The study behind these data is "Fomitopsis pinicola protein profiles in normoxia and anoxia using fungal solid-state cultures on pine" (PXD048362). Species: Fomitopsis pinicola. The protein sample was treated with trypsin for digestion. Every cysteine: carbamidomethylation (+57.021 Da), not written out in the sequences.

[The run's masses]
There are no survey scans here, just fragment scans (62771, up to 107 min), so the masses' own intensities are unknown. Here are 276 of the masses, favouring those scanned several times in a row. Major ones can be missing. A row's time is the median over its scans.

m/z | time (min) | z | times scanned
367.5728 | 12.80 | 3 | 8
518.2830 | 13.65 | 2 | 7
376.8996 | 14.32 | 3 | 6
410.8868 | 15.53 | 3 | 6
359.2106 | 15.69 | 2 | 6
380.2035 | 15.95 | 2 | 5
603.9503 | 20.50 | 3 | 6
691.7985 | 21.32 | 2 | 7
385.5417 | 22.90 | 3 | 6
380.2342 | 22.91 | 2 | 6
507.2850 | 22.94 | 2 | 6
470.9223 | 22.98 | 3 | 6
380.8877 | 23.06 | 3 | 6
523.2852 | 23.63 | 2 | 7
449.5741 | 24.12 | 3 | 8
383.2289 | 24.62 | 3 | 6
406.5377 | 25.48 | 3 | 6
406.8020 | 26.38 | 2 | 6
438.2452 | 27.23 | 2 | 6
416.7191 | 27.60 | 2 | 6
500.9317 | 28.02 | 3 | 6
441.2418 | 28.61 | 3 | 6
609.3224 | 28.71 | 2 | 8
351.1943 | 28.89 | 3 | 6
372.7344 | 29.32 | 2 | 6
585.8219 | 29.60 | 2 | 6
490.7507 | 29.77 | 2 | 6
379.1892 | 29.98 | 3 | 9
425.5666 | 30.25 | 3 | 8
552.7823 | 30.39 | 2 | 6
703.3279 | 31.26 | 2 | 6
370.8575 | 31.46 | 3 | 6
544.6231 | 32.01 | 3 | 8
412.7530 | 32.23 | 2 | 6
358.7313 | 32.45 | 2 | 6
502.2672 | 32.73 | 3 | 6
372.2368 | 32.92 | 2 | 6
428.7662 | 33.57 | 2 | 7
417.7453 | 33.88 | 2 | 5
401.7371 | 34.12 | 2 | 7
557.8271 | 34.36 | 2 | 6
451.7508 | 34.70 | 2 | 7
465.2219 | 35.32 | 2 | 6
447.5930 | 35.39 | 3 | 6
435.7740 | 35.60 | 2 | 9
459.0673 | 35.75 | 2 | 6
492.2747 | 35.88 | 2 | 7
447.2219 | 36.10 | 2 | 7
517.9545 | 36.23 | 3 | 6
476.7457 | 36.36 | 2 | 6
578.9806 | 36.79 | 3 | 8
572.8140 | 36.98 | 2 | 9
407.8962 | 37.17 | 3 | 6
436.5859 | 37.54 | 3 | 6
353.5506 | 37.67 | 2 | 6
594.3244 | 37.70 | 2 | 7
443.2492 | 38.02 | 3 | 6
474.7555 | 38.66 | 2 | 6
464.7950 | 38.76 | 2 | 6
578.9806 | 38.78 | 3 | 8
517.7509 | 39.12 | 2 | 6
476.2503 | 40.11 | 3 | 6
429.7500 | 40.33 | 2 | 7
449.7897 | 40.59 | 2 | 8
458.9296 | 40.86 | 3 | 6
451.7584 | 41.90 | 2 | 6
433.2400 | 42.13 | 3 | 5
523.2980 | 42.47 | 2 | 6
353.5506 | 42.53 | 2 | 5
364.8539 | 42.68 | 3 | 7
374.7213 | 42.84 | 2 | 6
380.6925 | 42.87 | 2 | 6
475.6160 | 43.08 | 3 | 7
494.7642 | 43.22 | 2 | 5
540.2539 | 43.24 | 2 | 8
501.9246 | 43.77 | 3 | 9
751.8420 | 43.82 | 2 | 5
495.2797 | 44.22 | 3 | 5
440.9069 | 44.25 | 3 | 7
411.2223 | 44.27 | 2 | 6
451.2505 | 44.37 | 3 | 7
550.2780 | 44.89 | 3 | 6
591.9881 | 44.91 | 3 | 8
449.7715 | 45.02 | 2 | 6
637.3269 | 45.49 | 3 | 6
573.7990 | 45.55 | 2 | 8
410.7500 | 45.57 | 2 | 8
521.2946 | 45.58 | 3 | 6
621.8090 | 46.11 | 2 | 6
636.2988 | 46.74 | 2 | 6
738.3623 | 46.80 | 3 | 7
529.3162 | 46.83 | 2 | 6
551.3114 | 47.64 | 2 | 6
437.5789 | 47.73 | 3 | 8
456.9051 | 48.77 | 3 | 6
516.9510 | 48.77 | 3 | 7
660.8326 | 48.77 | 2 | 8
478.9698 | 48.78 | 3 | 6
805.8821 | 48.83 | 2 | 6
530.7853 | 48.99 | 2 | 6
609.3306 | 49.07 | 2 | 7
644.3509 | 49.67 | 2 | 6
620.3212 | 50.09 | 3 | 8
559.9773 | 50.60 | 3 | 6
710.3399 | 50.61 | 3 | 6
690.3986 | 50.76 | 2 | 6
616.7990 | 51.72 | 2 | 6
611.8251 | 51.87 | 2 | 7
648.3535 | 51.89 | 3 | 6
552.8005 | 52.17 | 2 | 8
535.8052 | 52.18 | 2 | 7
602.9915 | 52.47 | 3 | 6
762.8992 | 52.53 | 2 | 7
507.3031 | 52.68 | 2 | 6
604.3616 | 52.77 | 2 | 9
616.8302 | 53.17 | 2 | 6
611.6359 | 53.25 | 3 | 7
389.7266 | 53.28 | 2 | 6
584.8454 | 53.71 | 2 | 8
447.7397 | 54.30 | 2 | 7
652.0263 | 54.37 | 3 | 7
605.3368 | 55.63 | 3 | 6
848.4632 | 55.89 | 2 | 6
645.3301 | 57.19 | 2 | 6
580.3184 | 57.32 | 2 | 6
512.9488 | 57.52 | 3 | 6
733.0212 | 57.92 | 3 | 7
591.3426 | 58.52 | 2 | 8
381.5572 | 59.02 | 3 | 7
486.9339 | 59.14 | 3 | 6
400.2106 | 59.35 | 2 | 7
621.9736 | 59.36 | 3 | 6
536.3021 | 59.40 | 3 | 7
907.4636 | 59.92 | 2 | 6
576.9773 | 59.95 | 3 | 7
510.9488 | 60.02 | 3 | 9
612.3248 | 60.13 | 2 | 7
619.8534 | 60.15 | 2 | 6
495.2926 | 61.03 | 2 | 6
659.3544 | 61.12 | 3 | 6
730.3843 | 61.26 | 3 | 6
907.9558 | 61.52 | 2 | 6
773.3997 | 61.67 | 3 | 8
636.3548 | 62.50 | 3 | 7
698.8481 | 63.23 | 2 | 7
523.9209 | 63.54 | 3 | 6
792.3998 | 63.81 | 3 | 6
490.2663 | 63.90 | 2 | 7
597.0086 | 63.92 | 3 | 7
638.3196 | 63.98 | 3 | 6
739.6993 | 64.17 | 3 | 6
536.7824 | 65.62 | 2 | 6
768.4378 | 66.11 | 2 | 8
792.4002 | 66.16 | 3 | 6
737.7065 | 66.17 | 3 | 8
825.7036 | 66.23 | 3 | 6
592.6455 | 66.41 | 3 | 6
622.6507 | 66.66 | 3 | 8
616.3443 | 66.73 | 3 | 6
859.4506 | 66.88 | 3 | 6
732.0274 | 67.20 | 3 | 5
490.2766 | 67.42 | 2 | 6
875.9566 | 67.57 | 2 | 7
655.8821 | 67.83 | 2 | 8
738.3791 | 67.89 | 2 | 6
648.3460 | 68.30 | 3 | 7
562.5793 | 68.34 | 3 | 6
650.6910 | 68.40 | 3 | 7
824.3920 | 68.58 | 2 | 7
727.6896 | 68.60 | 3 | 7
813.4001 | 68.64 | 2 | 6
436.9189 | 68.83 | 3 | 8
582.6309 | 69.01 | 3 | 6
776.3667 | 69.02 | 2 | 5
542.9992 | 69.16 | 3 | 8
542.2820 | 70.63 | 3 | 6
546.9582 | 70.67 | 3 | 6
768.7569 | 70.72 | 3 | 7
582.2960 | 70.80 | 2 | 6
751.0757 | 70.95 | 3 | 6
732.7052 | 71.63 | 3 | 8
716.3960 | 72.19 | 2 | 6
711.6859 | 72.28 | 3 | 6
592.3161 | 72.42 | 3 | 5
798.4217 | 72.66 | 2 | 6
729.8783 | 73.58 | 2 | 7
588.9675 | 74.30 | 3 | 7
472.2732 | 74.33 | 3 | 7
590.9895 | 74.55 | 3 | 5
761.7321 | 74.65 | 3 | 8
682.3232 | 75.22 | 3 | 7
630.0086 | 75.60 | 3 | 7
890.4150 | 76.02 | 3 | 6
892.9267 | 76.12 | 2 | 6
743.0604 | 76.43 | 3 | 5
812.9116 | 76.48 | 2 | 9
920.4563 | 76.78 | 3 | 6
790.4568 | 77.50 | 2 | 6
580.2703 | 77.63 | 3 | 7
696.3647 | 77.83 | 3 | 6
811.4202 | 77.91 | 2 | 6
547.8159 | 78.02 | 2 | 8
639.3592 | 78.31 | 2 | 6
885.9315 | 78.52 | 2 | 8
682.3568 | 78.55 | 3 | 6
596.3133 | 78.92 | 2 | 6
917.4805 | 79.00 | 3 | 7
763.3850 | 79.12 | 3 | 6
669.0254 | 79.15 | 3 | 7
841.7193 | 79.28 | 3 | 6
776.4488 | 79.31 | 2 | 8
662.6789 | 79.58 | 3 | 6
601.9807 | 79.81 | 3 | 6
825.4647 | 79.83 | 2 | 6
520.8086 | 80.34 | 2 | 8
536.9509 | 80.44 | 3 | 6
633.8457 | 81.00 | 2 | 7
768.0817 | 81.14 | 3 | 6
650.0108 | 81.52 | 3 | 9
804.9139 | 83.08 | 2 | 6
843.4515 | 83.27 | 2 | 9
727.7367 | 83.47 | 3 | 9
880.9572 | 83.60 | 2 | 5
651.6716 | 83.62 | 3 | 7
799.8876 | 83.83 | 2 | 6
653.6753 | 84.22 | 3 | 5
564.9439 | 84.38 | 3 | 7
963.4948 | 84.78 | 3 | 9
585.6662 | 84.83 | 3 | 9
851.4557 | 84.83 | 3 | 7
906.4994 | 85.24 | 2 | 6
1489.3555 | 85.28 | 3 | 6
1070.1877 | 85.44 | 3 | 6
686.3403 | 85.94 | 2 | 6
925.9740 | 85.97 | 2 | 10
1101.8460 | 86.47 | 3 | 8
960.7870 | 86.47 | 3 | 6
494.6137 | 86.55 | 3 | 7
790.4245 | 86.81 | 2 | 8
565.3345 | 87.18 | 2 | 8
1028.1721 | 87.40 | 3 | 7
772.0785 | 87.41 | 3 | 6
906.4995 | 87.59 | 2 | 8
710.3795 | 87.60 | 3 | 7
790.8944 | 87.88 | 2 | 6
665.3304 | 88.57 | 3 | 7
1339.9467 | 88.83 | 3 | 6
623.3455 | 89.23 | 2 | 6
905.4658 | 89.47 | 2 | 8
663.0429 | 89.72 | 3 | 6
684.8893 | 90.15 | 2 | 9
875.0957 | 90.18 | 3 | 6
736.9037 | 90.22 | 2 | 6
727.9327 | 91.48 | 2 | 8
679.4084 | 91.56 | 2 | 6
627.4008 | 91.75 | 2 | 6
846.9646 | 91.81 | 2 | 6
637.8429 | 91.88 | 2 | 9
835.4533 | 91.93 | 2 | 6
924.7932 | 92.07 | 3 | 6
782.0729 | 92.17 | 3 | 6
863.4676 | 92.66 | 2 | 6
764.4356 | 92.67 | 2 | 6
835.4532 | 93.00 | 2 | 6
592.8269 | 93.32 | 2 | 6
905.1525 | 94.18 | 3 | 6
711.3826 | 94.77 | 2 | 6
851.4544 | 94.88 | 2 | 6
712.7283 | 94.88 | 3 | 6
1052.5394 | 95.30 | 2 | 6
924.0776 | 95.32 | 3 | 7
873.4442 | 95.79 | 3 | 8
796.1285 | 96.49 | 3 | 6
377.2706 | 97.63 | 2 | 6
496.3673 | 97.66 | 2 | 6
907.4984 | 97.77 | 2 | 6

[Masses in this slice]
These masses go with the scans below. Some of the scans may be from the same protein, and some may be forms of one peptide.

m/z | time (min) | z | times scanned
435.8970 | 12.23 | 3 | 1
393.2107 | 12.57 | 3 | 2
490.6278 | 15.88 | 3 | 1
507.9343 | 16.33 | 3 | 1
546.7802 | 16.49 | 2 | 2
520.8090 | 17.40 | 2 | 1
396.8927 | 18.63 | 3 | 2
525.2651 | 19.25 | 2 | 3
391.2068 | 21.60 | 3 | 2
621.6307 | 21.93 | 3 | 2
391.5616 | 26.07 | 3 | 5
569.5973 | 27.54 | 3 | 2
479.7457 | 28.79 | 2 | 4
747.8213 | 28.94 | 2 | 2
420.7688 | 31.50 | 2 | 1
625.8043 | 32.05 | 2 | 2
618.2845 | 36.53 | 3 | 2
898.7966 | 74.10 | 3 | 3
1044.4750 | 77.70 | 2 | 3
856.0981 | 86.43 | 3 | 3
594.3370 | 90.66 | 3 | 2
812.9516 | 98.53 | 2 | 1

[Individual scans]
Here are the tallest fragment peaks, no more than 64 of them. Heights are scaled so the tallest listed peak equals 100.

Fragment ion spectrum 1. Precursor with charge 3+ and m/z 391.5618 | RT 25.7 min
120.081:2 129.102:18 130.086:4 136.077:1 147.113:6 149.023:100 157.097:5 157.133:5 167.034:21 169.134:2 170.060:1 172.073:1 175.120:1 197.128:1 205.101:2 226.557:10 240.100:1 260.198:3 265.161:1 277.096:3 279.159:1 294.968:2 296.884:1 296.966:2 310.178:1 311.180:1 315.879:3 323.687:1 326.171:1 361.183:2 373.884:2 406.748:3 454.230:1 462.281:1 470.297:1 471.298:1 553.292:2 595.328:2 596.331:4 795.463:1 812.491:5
Sequence: TMKPVEQVLK (probable, 90%)
Source protein: non-chaperonin molecular chaperone ATPase (FOMPIDRAFT_1054958, S8DPM8, Fomitopsis schrenkii)
Fragment matches:
  129.102 y_1-H2O
  147.113 y_1
  812.491 y_7
  130.086 y_1-NH3
  406.748 y_7++
  260.198 y_2
  205.101 a_2
  279.159 b_5++
  462.281 y_8-NH3++
  470.297 y_4-NH3
  795.463 y_7-NH3

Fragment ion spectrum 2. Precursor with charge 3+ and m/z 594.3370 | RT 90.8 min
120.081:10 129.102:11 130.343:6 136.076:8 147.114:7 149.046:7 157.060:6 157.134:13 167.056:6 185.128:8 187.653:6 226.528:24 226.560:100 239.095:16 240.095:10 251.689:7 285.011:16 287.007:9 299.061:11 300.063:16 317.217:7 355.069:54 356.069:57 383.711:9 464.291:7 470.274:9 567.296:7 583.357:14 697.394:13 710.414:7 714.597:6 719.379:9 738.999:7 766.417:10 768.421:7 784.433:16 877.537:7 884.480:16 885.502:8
Sequence: RIEALNSLSSFVFGLK (secure, 99%)
Source protein: non-chaperonin molecular chaperone ATPase (FOMPIDRAFT_1054958, S8DPM8, Fomitopsis schrenkii)
Fragment matches:
  784.433 b_7
  884.480 y_8
  583.357 b_5
  697.394 b_6
  129.102 y_1-H2O
  120.081 immonium F
  766.417 b_7-H2O
  470.274 b_4
  383.711 b_7-H2O++
  317.217 y_3
  710.414 y_6
  464.291 y_4
  147.114 y_1

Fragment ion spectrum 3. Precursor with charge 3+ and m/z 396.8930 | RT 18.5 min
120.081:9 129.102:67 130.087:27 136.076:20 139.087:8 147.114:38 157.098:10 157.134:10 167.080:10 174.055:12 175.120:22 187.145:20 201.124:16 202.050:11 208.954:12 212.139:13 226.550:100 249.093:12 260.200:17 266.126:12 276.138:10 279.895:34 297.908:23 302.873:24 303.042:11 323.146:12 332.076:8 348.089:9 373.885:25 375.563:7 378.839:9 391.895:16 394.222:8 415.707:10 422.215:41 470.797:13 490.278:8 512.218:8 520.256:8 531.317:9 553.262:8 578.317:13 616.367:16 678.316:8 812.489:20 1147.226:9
Compared with scan 1, this peptide measures about 15.99 Da heavier. Shared peaks include that scan's y_1, y_2 and y_7.
Sequence: TM(ox)KPVEQVLK (secure, 99%)
Source protein: non-chaperonin molecular chaperone ATPase (FOMPIDRAFT_1054958, S8DPM8, Fomitopsis schrenkii)
Fragment matches:
  129.102 y_1-H2O
  147.114 y_1
  130.087 y_1-NH3
  812.489 y_7
  260.200 y_2
  616.367 y_5
  470.797 y_8++
  249.093 b_2
  415.707 b_7++
  375.563 parent-CH4SO+++

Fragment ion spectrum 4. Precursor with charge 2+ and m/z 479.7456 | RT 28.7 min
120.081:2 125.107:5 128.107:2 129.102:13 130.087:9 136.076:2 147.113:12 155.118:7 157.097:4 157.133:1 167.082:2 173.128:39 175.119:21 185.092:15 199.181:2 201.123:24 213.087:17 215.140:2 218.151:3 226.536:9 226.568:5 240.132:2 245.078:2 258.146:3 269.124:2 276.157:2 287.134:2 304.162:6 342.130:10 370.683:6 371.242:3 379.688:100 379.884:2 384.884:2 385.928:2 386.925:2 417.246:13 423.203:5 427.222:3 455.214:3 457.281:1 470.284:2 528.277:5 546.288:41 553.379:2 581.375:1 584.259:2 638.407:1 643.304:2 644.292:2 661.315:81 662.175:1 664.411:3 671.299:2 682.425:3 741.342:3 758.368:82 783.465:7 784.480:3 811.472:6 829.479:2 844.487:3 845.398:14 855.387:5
Sequence: LSPDEIER (secure, 99%)
Source protein: non-chaperonin molecular chaperone ATPase (FOMPIDRAFT_1054958, S8DPM8, Fomitopsis schrenkii)
Fragment matches:
  379.688 y_6++
  758.368 y_6
  661.315 y_5
  546.288 y_4
  173.128 a_2
  201.123 b_2
  175.119 y_1
  213.087 int. PD
  185.092 int. SP
  845.398 y_7
  417.246 y_3
  342.130 int. PDE
  304.162 y_2
  370.683 y_6-H2O++
  423.203 y_7++
  528.277 y_4-H2O
  157.097 int. SP-CO
  741.342 y_6-NH3
  455.214 int. PDEI
  167.082 int. SP-H2O
  644.292 y_5-NH3
  584.259 int. PDEIE
  643.304 y_5-H2O
  287.134 y_2-NH3
  245.078 int. DE

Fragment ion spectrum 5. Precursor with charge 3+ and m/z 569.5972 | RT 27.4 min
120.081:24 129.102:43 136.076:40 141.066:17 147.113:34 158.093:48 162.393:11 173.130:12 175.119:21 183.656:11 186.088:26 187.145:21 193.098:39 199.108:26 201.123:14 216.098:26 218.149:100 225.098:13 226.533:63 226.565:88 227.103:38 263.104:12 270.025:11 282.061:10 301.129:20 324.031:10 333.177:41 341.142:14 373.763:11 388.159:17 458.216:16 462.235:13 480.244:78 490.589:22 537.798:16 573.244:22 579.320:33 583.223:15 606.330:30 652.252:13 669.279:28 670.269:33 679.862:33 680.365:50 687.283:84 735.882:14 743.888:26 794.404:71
Sequence: NAYHSNPENTVFDAK (secure, 99%)
Source protein: non-chaperonin molecular chaperone ATPase (FOMPIDRAFT_1054958, S8DPM8, Fomitopsis schrenkii)
Fragment matches:
  218.149 y_2
  687.283 b_6
  480.244 y_4
  794.404 y_7
  680.365 y_6
  158.093 a_2
  129.102 y_1-H2O
  333.177 y_3
  136.076 immonium Y
  227.103 int. PE
  147.113 y_1
  670.269 b_6-NH3
  579.320 y_5
  669.279 b_6-H2O
  186.088 b_2
  216.098 int. NT
  199.108 int. PE-CO
  120.081 immonium F
  573.244 b_5
  301.129 int. YH
  388.159 int. YHS
  201.123 y_2-NH3
  225.098 int. HS
  462.235 y_8++
  263.104 int. FD

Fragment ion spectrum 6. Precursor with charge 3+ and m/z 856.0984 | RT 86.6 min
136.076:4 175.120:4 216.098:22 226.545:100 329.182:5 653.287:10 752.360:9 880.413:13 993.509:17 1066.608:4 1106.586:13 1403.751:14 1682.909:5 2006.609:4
Sequence: SQIFSTAADNQPTVLIQVYEGER (probable, 90%)
Source protein: non-chaperonin molecular chaperone ATPase (FOMPIDRAFT_1054958, S8DPM8, Fomitopsis schrenkii)
Fragment matches:
  216.098 b_2
  993.509 y_8
  1403.751 y_12
  1106.586 y_9
  880.413 y_7
  653.287 y_5
  752.360 y_6
  329.182 b_3
  136.076 immonium Y
  175.120 y_1

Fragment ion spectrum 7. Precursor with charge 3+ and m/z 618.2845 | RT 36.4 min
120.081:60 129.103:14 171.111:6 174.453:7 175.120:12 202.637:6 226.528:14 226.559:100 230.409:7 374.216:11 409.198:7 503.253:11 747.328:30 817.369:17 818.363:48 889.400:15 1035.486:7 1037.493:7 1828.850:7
Sequence: MVKEAEEFAAEDEAQR (probable, 90%)
Source protein: non-chaperonin molecular chaperone ATPase (FOMPIDRAFT_1054958, S8DPM8, Fomitopsis schrenkii)
Fragment matches:
  120.081 immonium F
  818.363 y_7
  747.328 y_6
  817.369 b_7
  889.400 y_8
  175.120 y_1
  374.216 y_3
  503.253 y_4
  409.198 b_7++
  1035.486 b_9

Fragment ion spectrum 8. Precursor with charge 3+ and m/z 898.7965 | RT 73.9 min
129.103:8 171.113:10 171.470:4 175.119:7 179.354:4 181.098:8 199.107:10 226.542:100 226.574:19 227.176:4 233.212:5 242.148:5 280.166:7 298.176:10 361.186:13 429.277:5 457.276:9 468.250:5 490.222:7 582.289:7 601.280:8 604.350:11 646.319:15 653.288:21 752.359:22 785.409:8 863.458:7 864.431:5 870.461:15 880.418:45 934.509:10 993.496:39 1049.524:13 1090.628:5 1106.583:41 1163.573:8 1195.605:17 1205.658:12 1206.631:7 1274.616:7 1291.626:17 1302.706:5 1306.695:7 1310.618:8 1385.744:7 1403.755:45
Relative to scan 6, this peptide measures about 128.09 Da heavier. Shared peaks include scan 6's y_1, y_5, y_6, y_7, y_8, y_9 and y_12. Moved by the same mass: scan 6's b_3 to 457.276 (b_4 here).
Sequence: KSQIFSTAADNQPTVLIQVYEGER (secure, 99%)
Source protein: non-chaperonin molecular chaperone ATPase (FOMPIDRAFT_1054958, S8DPM8, Fomitopsis schrenkii)
Fragment matches:
  880.418 y_7
  1403.755 y_12
  1106.583 y_9
  993.496 y_8
  752.359 y_6
  653.288 y_5
  1291.626 b_12
  646.319 b_12++
  1049.524 b_10
  361.186 y_3
  1205.658 y_10
  604.350 b_5
  298.176 int. PTV
  934.509 b_9
  199.107 b_2-NH3
  457.276 b_4
  181.098 y_3++
  1163.573 b_11
  1306.695 y_11
  863.458 b_8
  582.289 b_11++
  280.166 int. PTV-H2O
  1274.616 b_12-NH3
  175.119 y_1
  490.222 y_4
  1385.744 y_12-H2O
  242.148 int. QI
  227.176 int. LI

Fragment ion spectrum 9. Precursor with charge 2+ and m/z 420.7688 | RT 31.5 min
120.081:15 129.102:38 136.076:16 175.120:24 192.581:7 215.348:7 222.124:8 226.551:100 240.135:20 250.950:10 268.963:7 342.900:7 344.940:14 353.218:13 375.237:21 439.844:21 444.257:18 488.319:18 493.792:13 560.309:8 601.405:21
Sequence: (pyro)-QKIIISR (secure, 98%)
Source protein: Uncharacterized protein (FOMPIDRAFT_1024363, S8E714, Fomitopsis schrenkii)
Fragment matches:
  175.120 y_1
  601.405 y_5
  375.237 y_3
  240.135 b_2
  488.319 y_4
  353.218 b_3
  222.124 b_2-H2O

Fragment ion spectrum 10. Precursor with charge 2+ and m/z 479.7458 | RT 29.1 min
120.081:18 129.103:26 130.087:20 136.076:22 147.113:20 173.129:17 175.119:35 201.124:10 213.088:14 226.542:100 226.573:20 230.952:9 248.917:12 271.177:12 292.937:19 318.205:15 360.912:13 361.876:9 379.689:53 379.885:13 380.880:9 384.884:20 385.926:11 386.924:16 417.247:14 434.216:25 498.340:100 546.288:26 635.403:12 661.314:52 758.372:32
The same precursor as scan 4 and at about the same time. The peaks in common include scan 4's b_2, y_1, y_3, y_4, y_5, y_6 and y_6++.
Sequence: LSPDEIER (secure, 98%)
Source protein: non-chaperonin molecular chaperone ATPase (FOMPIDRAFT_1054958, S8DPM8, Fomitopsis schrenkii)
Fragment matches:
  379.689 y_6++
  661.314 y_5
  175.119 y_1
  758.372 y_6
  546.288 y_4
  173.129 a_2
  417.247 y_3
  201.124 b_2

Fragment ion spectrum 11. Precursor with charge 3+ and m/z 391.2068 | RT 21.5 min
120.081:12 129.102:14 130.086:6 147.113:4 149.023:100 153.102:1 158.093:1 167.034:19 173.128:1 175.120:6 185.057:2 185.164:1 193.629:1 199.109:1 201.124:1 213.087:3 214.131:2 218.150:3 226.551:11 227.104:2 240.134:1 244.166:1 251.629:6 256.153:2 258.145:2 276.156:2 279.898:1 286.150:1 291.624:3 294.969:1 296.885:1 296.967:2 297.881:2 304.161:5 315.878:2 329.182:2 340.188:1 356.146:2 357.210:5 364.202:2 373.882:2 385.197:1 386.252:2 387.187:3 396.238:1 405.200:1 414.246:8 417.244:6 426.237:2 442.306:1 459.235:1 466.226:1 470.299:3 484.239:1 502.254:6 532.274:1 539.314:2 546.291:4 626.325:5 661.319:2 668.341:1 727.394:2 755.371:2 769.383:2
Against scan 10, this peptide measures about 213.12 Da heavier. Shared peaks include scan 10's y_1, y_3, y_4 and y_5. Moved by the same mass: that scan's b_2 to 414.246 (b_4 here).
Sequence: GRLSPDEIER (secure, 99%)
Source protein: non-chaperonin molecular chaperone ATPase (FOMPIDRAFT_1054958, S8DPM8, Fomitopsis schrenkii)
Fragment matches:
  414.246 b_4
  175.120 y_1
  417.244 y_3
  626.325 b_6
  304.161 y_2
  546.291 y_4
  386.252 a_4
  214.131 b_2
  661.319 y_5
  755.371 b_7
  256.153 b_5++
  158.093 y_1-NH3
  396.238 b_4-H2O
  385.197 parent-H2O+++
  286.150 y_2-H2O

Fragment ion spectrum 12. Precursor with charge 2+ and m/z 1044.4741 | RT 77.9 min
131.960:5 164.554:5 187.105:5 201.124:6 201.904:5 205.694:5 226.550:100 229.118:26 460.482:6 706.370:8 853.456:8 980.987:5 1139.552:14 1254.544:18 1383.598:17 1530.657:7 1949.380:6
Sequence: VEIESFEN(deam)GNDFSETLTR (favoured, 65%); alternatively VEIESFENGN(deam)DFSETLTR (outside chance, 20%)
The site of the modification is ambiguous.
Source protein: non-chaperonin molecular chaperone ATPase (FOMPIDRAFT_1054958, S8DPM8, Fomitopsis schrenkii), if the peptide is right
Fragment matches (first sequence):
  229.118 b_2
  1254.544 y_11
  1383.598 y_12
  1139.552 y_10
  706.370 y_6
  853.456 y_7
  1530.657 y_13
  201.124 a_2

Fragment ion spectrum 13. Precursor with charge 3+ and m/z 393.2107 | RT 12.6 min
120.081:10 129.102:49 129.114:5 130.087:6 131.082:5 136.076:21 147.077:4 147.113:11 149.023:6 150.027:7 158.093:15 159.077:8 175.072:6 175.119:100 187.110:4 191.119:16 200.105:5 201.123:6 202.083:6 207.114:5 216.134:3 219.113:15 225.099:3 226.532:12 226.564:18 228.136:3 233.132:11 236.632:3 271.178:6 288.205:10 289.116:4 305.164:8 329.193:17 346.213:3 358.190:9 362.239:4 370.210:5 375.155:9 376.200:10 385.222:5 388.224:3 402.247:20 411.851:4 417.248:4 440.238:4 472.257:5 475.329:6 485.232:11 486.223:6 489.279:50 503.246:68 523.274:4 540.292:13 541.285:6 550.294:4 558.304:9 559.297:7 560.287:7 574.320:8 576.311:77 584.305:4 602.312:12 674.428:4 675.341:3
Sequence: KTGTDVSSNLR (secure, 99%)
Source protein: non-chaperonin molecular chaperone ATPase (FOMPIDRAFT_1054958, S8DPM8, Fomitopsis schrenkii)
Fragment matches:
  175.119 y_1
  576.311 y_5
  503.246 b_5
  489.279 y_4
  402.247 y_3
  158.093 y_1-NH3
  602.312 b_6
  485.232 b_5-H2O
  288.205 y_2
  375.155 int. TGTD
  558.304 y_5-H2O
  574.320 a_6
  159.077 int. TG
  175.072 int. SS
  271.178 y_2-NH3
  202.083 int. SN
  486.223 b_5-NH3
  370.210 b_4-H2O
  472.257 y_4-NH3
  129.114 immonium R
  131.082 int. TG-CO
  385.222 y_3-NH3
  584.305 b_6-H2O
  147.077 int. SS-CO
  289.116 int. SSN
  187.110 int. VS
  236.632 y_4-NH3++
  228.136 int. NL
  388.224 b_4

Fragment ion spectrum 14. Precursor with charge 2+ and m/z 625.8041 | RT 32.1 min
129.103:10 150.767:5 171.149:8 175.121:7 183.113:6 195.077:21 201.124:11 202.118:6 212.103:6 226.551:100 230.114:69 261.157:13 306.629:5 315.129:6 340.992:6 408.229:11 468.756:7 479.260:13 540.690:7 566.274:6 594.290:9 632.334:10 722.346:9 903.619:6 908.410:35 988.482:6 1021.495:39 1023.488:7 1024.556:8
Sequence: TQLGEQDAFGGK (secure, 99%)
Source protein: non-chaperonin molecular chaperone ATPase (FOMPIDRAFT_1054958, S8DPM8, Fomitopsis schrenkii)
Fragment matches:
  230.114 b_2
  1021.495 y_10
  908.410 y_9
  261.157 y_3
  479.260 y_5
  408.229 y_4
  129.103 y_1-H2O
  722.346 y_7
  594.290 y_6
  212.103 b_2-H2O
  566.274 y_11-H2O++
  315.129 int. GEQ
  202.118 a_2

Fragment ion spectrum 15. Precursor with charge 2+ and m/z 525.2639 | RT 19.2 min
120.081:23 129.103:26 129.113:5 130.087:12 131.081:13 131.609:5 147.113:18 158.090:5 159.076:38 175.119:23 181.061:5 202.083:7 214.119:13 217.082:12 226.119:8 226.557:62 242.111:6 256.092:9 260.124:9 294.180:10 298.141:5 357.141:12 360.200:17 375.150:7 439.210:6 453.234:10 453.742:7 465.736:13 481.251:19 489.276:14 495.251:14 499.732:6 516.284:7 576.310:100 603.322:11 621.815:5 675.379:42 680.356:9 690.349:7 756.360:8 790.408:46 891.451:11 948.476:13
Compared with scan 13, the neutral mass is about 128.10 Da lighter. Recurring here: that scan's y_1, y_4 and y_5. Shifted by that mass: that scan's b_4 to 260.124 (b_3 here), b_5 to 375.150 (b_4 here).
Sequence: TGTDVSSNLR (secure, 99%)
Source protein: non-chaperonin molecular chaperone ATPase (FOMPIDRAFT_1054958, S8DPM8, Fomitopsis schrenkii)
Fragment matches:
  576.310 y_5
  790.408 y_7
  675.379 y_6
  159.076 b_2
  175.119 y_1
  489.276 y_4
  131.081 a_2
  465.736 y_9-H2O++
  948.476 y_9
  357.141 b_4-H2O
  217.082 int. TD
  891.451 y_8
  260.124 b_3
  375.150 b_4
  202.083 int. SN
  242.111 b_3-H2O
  129.113 immonium R
  158.090 y_1-NH3

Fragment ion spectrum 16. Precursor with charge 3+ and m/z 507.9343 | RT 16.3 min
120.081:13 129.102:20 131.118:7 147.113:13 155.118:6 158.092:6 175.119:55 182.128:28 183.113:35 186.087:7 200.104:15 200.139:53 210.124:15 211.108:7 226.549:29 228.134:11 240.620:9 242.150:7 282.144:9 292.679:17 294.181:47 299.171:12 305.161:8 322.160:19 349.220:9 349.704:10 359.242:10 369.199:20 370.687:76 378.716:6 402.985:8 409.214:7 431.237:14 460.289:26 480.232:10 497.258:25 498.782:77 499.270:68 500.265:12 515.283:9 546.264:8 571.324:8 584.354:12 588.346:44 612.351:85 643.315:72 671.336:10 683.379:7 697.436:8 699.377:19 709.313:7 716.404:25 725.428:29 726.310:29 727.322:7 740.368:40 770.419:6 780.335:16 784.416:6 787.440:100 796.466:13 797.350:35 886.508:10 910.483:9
Sequence: GGRVEIIANDQGHR (secure, 99%)
Source protein: non-chaperonin molecular chaperone ATPase (FOMPIDRAFT_1054958, S8DPM8, Fomitopsis schrenkii)
Fragment matches:
  612.351 b_6
  175.119 y_1
  725.428 b_7
  497.258 y_4
  369.199 y_3
  780.335 y_7-NH3
  796.466 b_8
  584.354 a_6
  480.232 y_4-NH3
  240.620 y_4-NH3++
  697.436 a_7
  158.092 y_1-NH3
Probably mixed in: QVAQQTALR, 2+, precursor 507.79. Ions: b_2 228.134, b_3 299.171, y_3 359.242, y_4 460.289, y_5 588.346, y_6 716.404, y_7 787.440, y_8 886.508

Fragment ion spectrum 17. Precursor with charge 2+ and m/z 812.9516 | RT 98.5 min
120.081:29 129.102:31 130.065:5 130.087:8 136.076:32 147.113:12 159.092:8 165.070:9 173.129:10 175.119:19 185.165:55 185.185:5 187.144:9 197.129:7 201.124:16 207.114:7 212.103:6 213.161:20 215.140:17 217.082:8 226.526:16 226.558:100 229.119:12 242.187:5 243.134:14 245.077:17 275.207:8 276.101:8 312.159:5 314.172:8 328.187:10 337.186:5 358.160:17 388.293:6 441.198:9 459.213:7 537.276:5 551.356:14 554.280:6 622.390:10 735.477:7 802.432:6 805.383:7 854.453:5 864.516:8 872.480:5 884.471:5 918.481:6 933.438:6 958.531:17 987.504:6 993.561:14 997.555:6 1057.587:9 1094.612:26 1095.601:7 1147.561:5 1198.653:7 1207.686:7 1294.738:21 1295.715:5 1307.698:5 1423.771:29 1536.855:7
Sequence: IEALNSLSSFVFGLK (probable, 90%)
Source protein: non-chaperonin molecular chaperone ATPase (FOMPIDRAFT_1054958, S8DPM8, Fomitopsis schrenkii)
Fragment matches:
  129.102 y_1-H2O
  120.081 immonium F
  215.140 a_2
  243.134 b_2
  147.113 y_1
  314.172 b_3
  130.087 y_1-NH3
  1198.653 y_11
  242.187 y_2-H2O

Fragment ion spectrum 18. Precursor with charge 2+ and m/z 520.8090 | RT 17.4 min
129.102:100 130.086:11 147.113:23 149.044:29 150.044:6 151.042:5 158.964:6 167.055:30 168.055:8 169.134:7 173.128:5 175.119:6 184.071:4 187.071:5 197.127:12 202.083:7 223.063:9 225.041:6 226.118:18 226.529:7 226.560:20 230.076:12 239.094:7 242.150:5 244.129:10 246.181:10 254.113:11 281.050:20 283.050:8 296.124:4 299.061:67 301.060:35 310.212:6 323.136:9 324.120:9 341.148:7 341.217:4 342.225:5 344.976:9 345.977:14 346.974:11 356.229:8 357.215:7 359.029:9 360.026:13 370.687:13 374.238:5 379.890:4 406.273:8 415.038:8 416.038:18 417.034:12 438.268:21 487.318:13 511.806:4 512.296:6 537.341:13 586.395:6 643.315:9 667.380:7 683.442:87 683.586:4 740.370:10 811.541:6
Sequence: NDKPVIQVK (secure, 99%)
Source protein: non-chaperonin molecular chaperone ATPase (FOMPIDRAFT_1054958, S8DPM8, Fomitopsis schrenkii)
Fragment matches:
  129.102 y_1-H2O
  683.442 y_6
  147.113 y_1
  438.268 int. PVIQ
  537.341 int. PVIQV
  487.318 y_4
  230.076 b_2
  130.086 y_1-NH3
  246.181 y_2
  406.273 y_7++
  356.229 y_3-H2O
  667.380 b_6
  202.083 a_2
  357.215 y_3-NH3
  341.148 b_3-NH3
  310.212 int. PVI
  586.395 y_5
  811.541 y_7
  512.296 parent-NH3++
  374.238 y_3
  342.225 y_6++
  341.217 int. VIQ
  511.806 parent-H2O++

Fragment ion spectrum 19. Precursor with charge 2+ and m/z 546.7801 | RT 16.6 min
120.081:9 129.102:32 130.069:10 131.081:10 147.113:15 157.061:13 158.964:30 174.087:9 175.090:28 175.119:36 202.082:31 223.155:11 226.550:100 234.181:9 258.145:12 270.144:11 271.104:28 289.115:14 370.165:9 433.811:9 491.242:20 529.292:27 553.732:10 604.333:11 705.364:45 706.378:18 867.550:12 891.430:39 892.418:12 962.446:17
Sequence: SNSVTITNEK (secure, 99%)
Source protein: non-chaperonin molecular chaperone ATPase (FOMPIDRAFT_1054958, S8DPM8, Fomitopsis schrenkii)
Fragment matches:
  705.364 y_6
  129.102 y_1-H2O
  202.082 b_2
  271.104 b_3-H2O
  491.242 y_4
  147.113 y_1
  289.115 b_3
  258.145 y_2-H2O
  604.333 y_5
  370.165 b_4-H2O
  174.087 a_2

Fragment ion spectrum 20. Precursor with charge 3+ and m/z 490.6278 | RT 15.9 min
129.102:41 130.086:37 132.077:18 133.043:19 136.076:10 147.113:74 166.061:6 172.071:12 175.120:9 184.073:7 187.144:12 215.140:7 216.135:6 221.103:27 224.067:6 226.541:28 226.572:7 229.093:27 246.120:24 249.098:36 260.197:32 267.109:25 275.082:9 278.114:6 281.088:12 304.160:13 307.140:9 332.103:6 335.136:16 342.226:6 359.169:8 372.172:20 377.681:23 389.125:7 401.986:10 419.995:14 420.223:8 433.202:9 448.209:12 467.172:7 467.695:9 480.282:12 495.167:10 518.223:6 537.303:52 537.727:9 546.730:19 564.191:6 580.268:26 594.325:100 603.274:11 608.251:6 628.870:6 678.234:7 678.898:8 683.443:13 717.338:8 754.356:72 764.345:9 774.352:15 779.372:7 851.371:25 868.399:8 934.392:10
Against scan 18, this peptide measures about 429.26 Da heavier. Shared peaks include scan 18's y_1, y_6 and y_6++.
Sequence: ITSKNDKPVIQVK (probable, 90%)
Source protein: non-chaperonin molecular chaperone ATPase (FOMPIDRAFT_1054958, S8DPM8, Fomitopsis schrenkii)
Fragment matches:
  147.113 y_1
  129.102 y_1-H2O
  130.086 y_1-NH3
  683.443 y_6
  187.144 a_2
  678.898 y_12++
  215.140 b_2
  342.226 y_6++

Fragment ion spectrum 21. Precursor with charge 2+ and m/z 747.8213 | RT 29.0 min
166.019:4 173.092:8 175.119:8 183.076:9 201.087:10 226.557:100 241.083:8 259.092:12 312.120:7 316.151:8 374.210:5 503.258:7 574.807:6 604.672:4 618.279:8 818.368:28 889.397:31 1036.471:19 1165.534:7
Compared with scan 7, this peptide measures about 358.20 Da lighter. Shared peaks include scan 7's y_1, y_3, y_4, y_7 and y_8.
Sequence: EAEEFAAEDEAQR (secure, 99%)
Source protein: non-chaperonin molecular chaperone ATPase (FOMPIDRAFT_1054958, S8DPM8, Fomitopsis schrenkii)
Fragment matches:
  889.397 y_8
  818.368 y_7
  1036.471 y_9
  259.092 int. EE
  201.087 b_2
  183.076 b_2-H2O
  175.119 y_1
  241.083 int. EE-H2O
  173.092 a_2
  618.279 y_5
  503.258 y_4
  312.120 b_3-H2O
  1165.534 y_10
  374.210 y_3

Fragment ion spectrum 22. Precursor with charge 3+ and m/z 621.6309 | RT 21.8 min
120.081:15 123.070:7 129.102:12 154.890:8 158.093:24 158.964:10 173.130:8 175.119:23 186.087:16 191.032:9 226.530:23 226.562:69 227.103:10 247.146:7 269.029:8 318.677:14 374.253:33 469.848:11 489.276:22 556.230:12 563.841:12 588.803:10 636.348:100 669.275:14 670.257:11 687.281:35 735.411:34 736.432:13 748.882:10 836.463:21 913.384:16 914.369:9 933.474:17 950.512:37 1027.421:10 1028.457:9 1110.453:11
Compared with scan 5, the neutral mass is about 156.10 Da heavier. Shared peaks include scan 5's b_2 and b_6. Moved by the same mass: that scan's y_2 to 374.253 (y_3 here), y_3 to 489.276 (y_4 here), y_4 to 636.348 (y_5 here), y_5 to 735.411 (y_6 here), y_6 to 836.463 (y_7 here).
Sequence: NAYHSNPENTVFDAKR (secure, 99%)
Source protein: non-chaperonin molecular chaperone ATPase (FOMPIDRAFT_1054958, S8DPM8, Fomitopsis schrenkii)
Fragment matches:
  636.348 y_5
  950.512 y_8
  687.281 b_6
  735.411 y_6
  374.253 y_3
  158.093 a_2
  175.119 y_1
  489.276 y_4
  836.463 y_7
  933.474 y_8-NH3
  186.087 b_2
  913.384 b_8
  120.081 immonium F
  669.275 b_6-H2O
  318.677 y_5++
  556.230 b_10-NH3++
  1110.453 b_10-H2O
  670.257 b_6-NH3
  227.103 int. PE
  1027.421 b_9
  588.803 y_10++
  247.146 int. VF

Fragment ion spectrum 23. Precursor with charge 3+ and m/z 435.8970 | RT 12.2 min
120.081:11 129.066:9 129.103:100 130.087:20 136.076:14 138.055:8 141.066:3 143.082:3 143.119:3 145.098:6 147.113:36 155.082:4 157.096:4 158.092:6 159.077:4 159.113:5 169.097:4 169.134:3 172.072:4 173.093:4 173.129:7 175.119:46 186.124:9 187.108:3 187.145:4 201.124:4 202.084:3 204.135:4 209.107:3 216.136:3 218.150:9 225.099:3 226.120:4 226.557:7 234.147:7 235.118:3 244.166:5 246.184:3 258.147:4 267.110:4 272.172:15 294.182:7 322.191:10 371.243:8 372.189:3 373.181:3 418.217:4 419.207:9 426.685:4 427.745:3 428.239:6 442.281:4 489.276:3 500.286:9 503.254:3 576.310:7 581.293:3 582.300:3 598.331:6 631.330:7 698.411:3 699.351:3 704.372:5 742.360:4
Sequence: SNSVTITNEKGR (probable, 90%)
Source protein: non-chaperonin molecular chaperone ATPase (FOMPIDRAFT_1054958, S8DPM8, Fomitopsis schrenkii)
Fragment matches:
  175.119 y_1
  500.286 y_9-H2O++
  158.092 y_1-NH3
  704.372 y_6
  489.276 y_4
  202.084 b_2

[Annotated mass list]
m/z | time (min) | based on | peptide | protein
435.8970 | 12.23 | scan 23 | SNSVTITNEKGR | non-chaperonin molecular chaperone ATPase (S8DPM8)
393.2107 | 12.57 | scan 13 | KTGTDVSSNLR | non-chaperonin molecular chaperone ATPase (S8DPM8)
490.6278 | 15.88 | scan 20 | ITSKNDKPVIQVK | non-chaperonin molecular chaperone ATPase (S8DPM8)
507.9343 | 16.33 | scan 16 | GGRVEIIANDQGHR | non-chaperonin molecular chaperone ATPase (S8DPM8)
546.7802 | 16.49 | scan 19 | SNSVTITNEK | non-chaperonin molecular chaperone ATPase (S8DPM8)
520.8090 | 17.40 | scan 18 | NDKPVIQVK | non-chaperonin molecular chaperone ATPase (S8DPM8)
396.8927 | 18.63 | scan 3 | TM(ox)KPVEQVLK | non-chaperonin molecular chaperone ATPase (S8DPM8)
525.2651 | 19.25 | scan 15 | TGTDVSSNLR | non-chaperonin molecular chaperone ATPase (S8DPM8)
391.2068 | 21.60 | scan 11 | GRLSPDEIER | non-chaperonin molecular chaperone ATPase (S8DPM8)
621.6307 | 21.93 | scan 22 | NAYHSNPENTVFDAKR | non-chaperonin molecular chaperone ATPase (S8DPM8)
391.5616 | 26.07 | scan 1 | TMKPVEQVLK | non-chaperonin molecular chaperone ATPase (S8DPM8)
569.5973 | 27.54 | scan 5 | NAYHSNPENTVFDAK | non-chaperonin molecular chaperone ATPase (S8DPM8)
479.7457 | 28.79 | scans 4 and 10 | LSPDEIER | non-chaperonin molecular chaperone ATPase (S8DPM8)
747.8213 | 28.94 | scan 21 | EAEEFAAEDEAQR | non-chaperonin molecular chaperone ATPase (S8DPM8)
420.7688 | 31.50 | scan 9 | (pyro)-QKIIISR | Uncharacterized protein (S8E714)
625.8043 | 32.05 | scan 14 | TQLGEQDAFGGK | non-chaperonin molecular chaperone ATPase (S8DPM8)
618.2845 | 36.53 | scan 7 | MVKEAEEFAAEDEAQR | non-chaperonin molecular chaperone ATPase (S8DPM8)
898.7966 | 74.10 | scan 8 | KSQIFSTAADNQPTVLIQVYEGER | non-chaperonin molecular chaperone ATPase (S8DPM8)
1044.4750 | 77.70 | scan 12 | VEIESFEN(deam)GNDFSETLTR (uncertain) | non-chaperonin molecular chaperone ATPase (S8DPM8), if the peptide is right
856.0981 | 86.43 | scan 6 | SQIFSTAADNQPTVLIQVYEGER | non-chaperonin molecular chaperone ATPase (S8DPM8)
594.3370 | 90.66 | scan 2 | RIEALNSLSSFVFGLK | non-chaperonin molecular chaperone ATPase (S8DPM8)
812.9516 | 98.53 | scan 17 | IEALNSLSSFVFGLK | non-chaperonin molecular chaperone ATPase (S8DPM8)

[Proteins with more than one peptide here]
- Scans 1, 2, 3, 4, 5, 6, 7, 8, 10, 11, 13, 14, 15, 16, 17, 18, 19, 20, 21, 22 and 23: 19 peptides of non-chaperonin molecular chaperone ATPase (FOMPIDRAFT_1054958, S8DPM8, Fomitopsis schrenkii). These scans cover residues 67-80, 101-116, 138-150, 271-281, 336-345, 444-467, 518-553 and 555-582 of its 655 residues. Scan 12 may belong here too.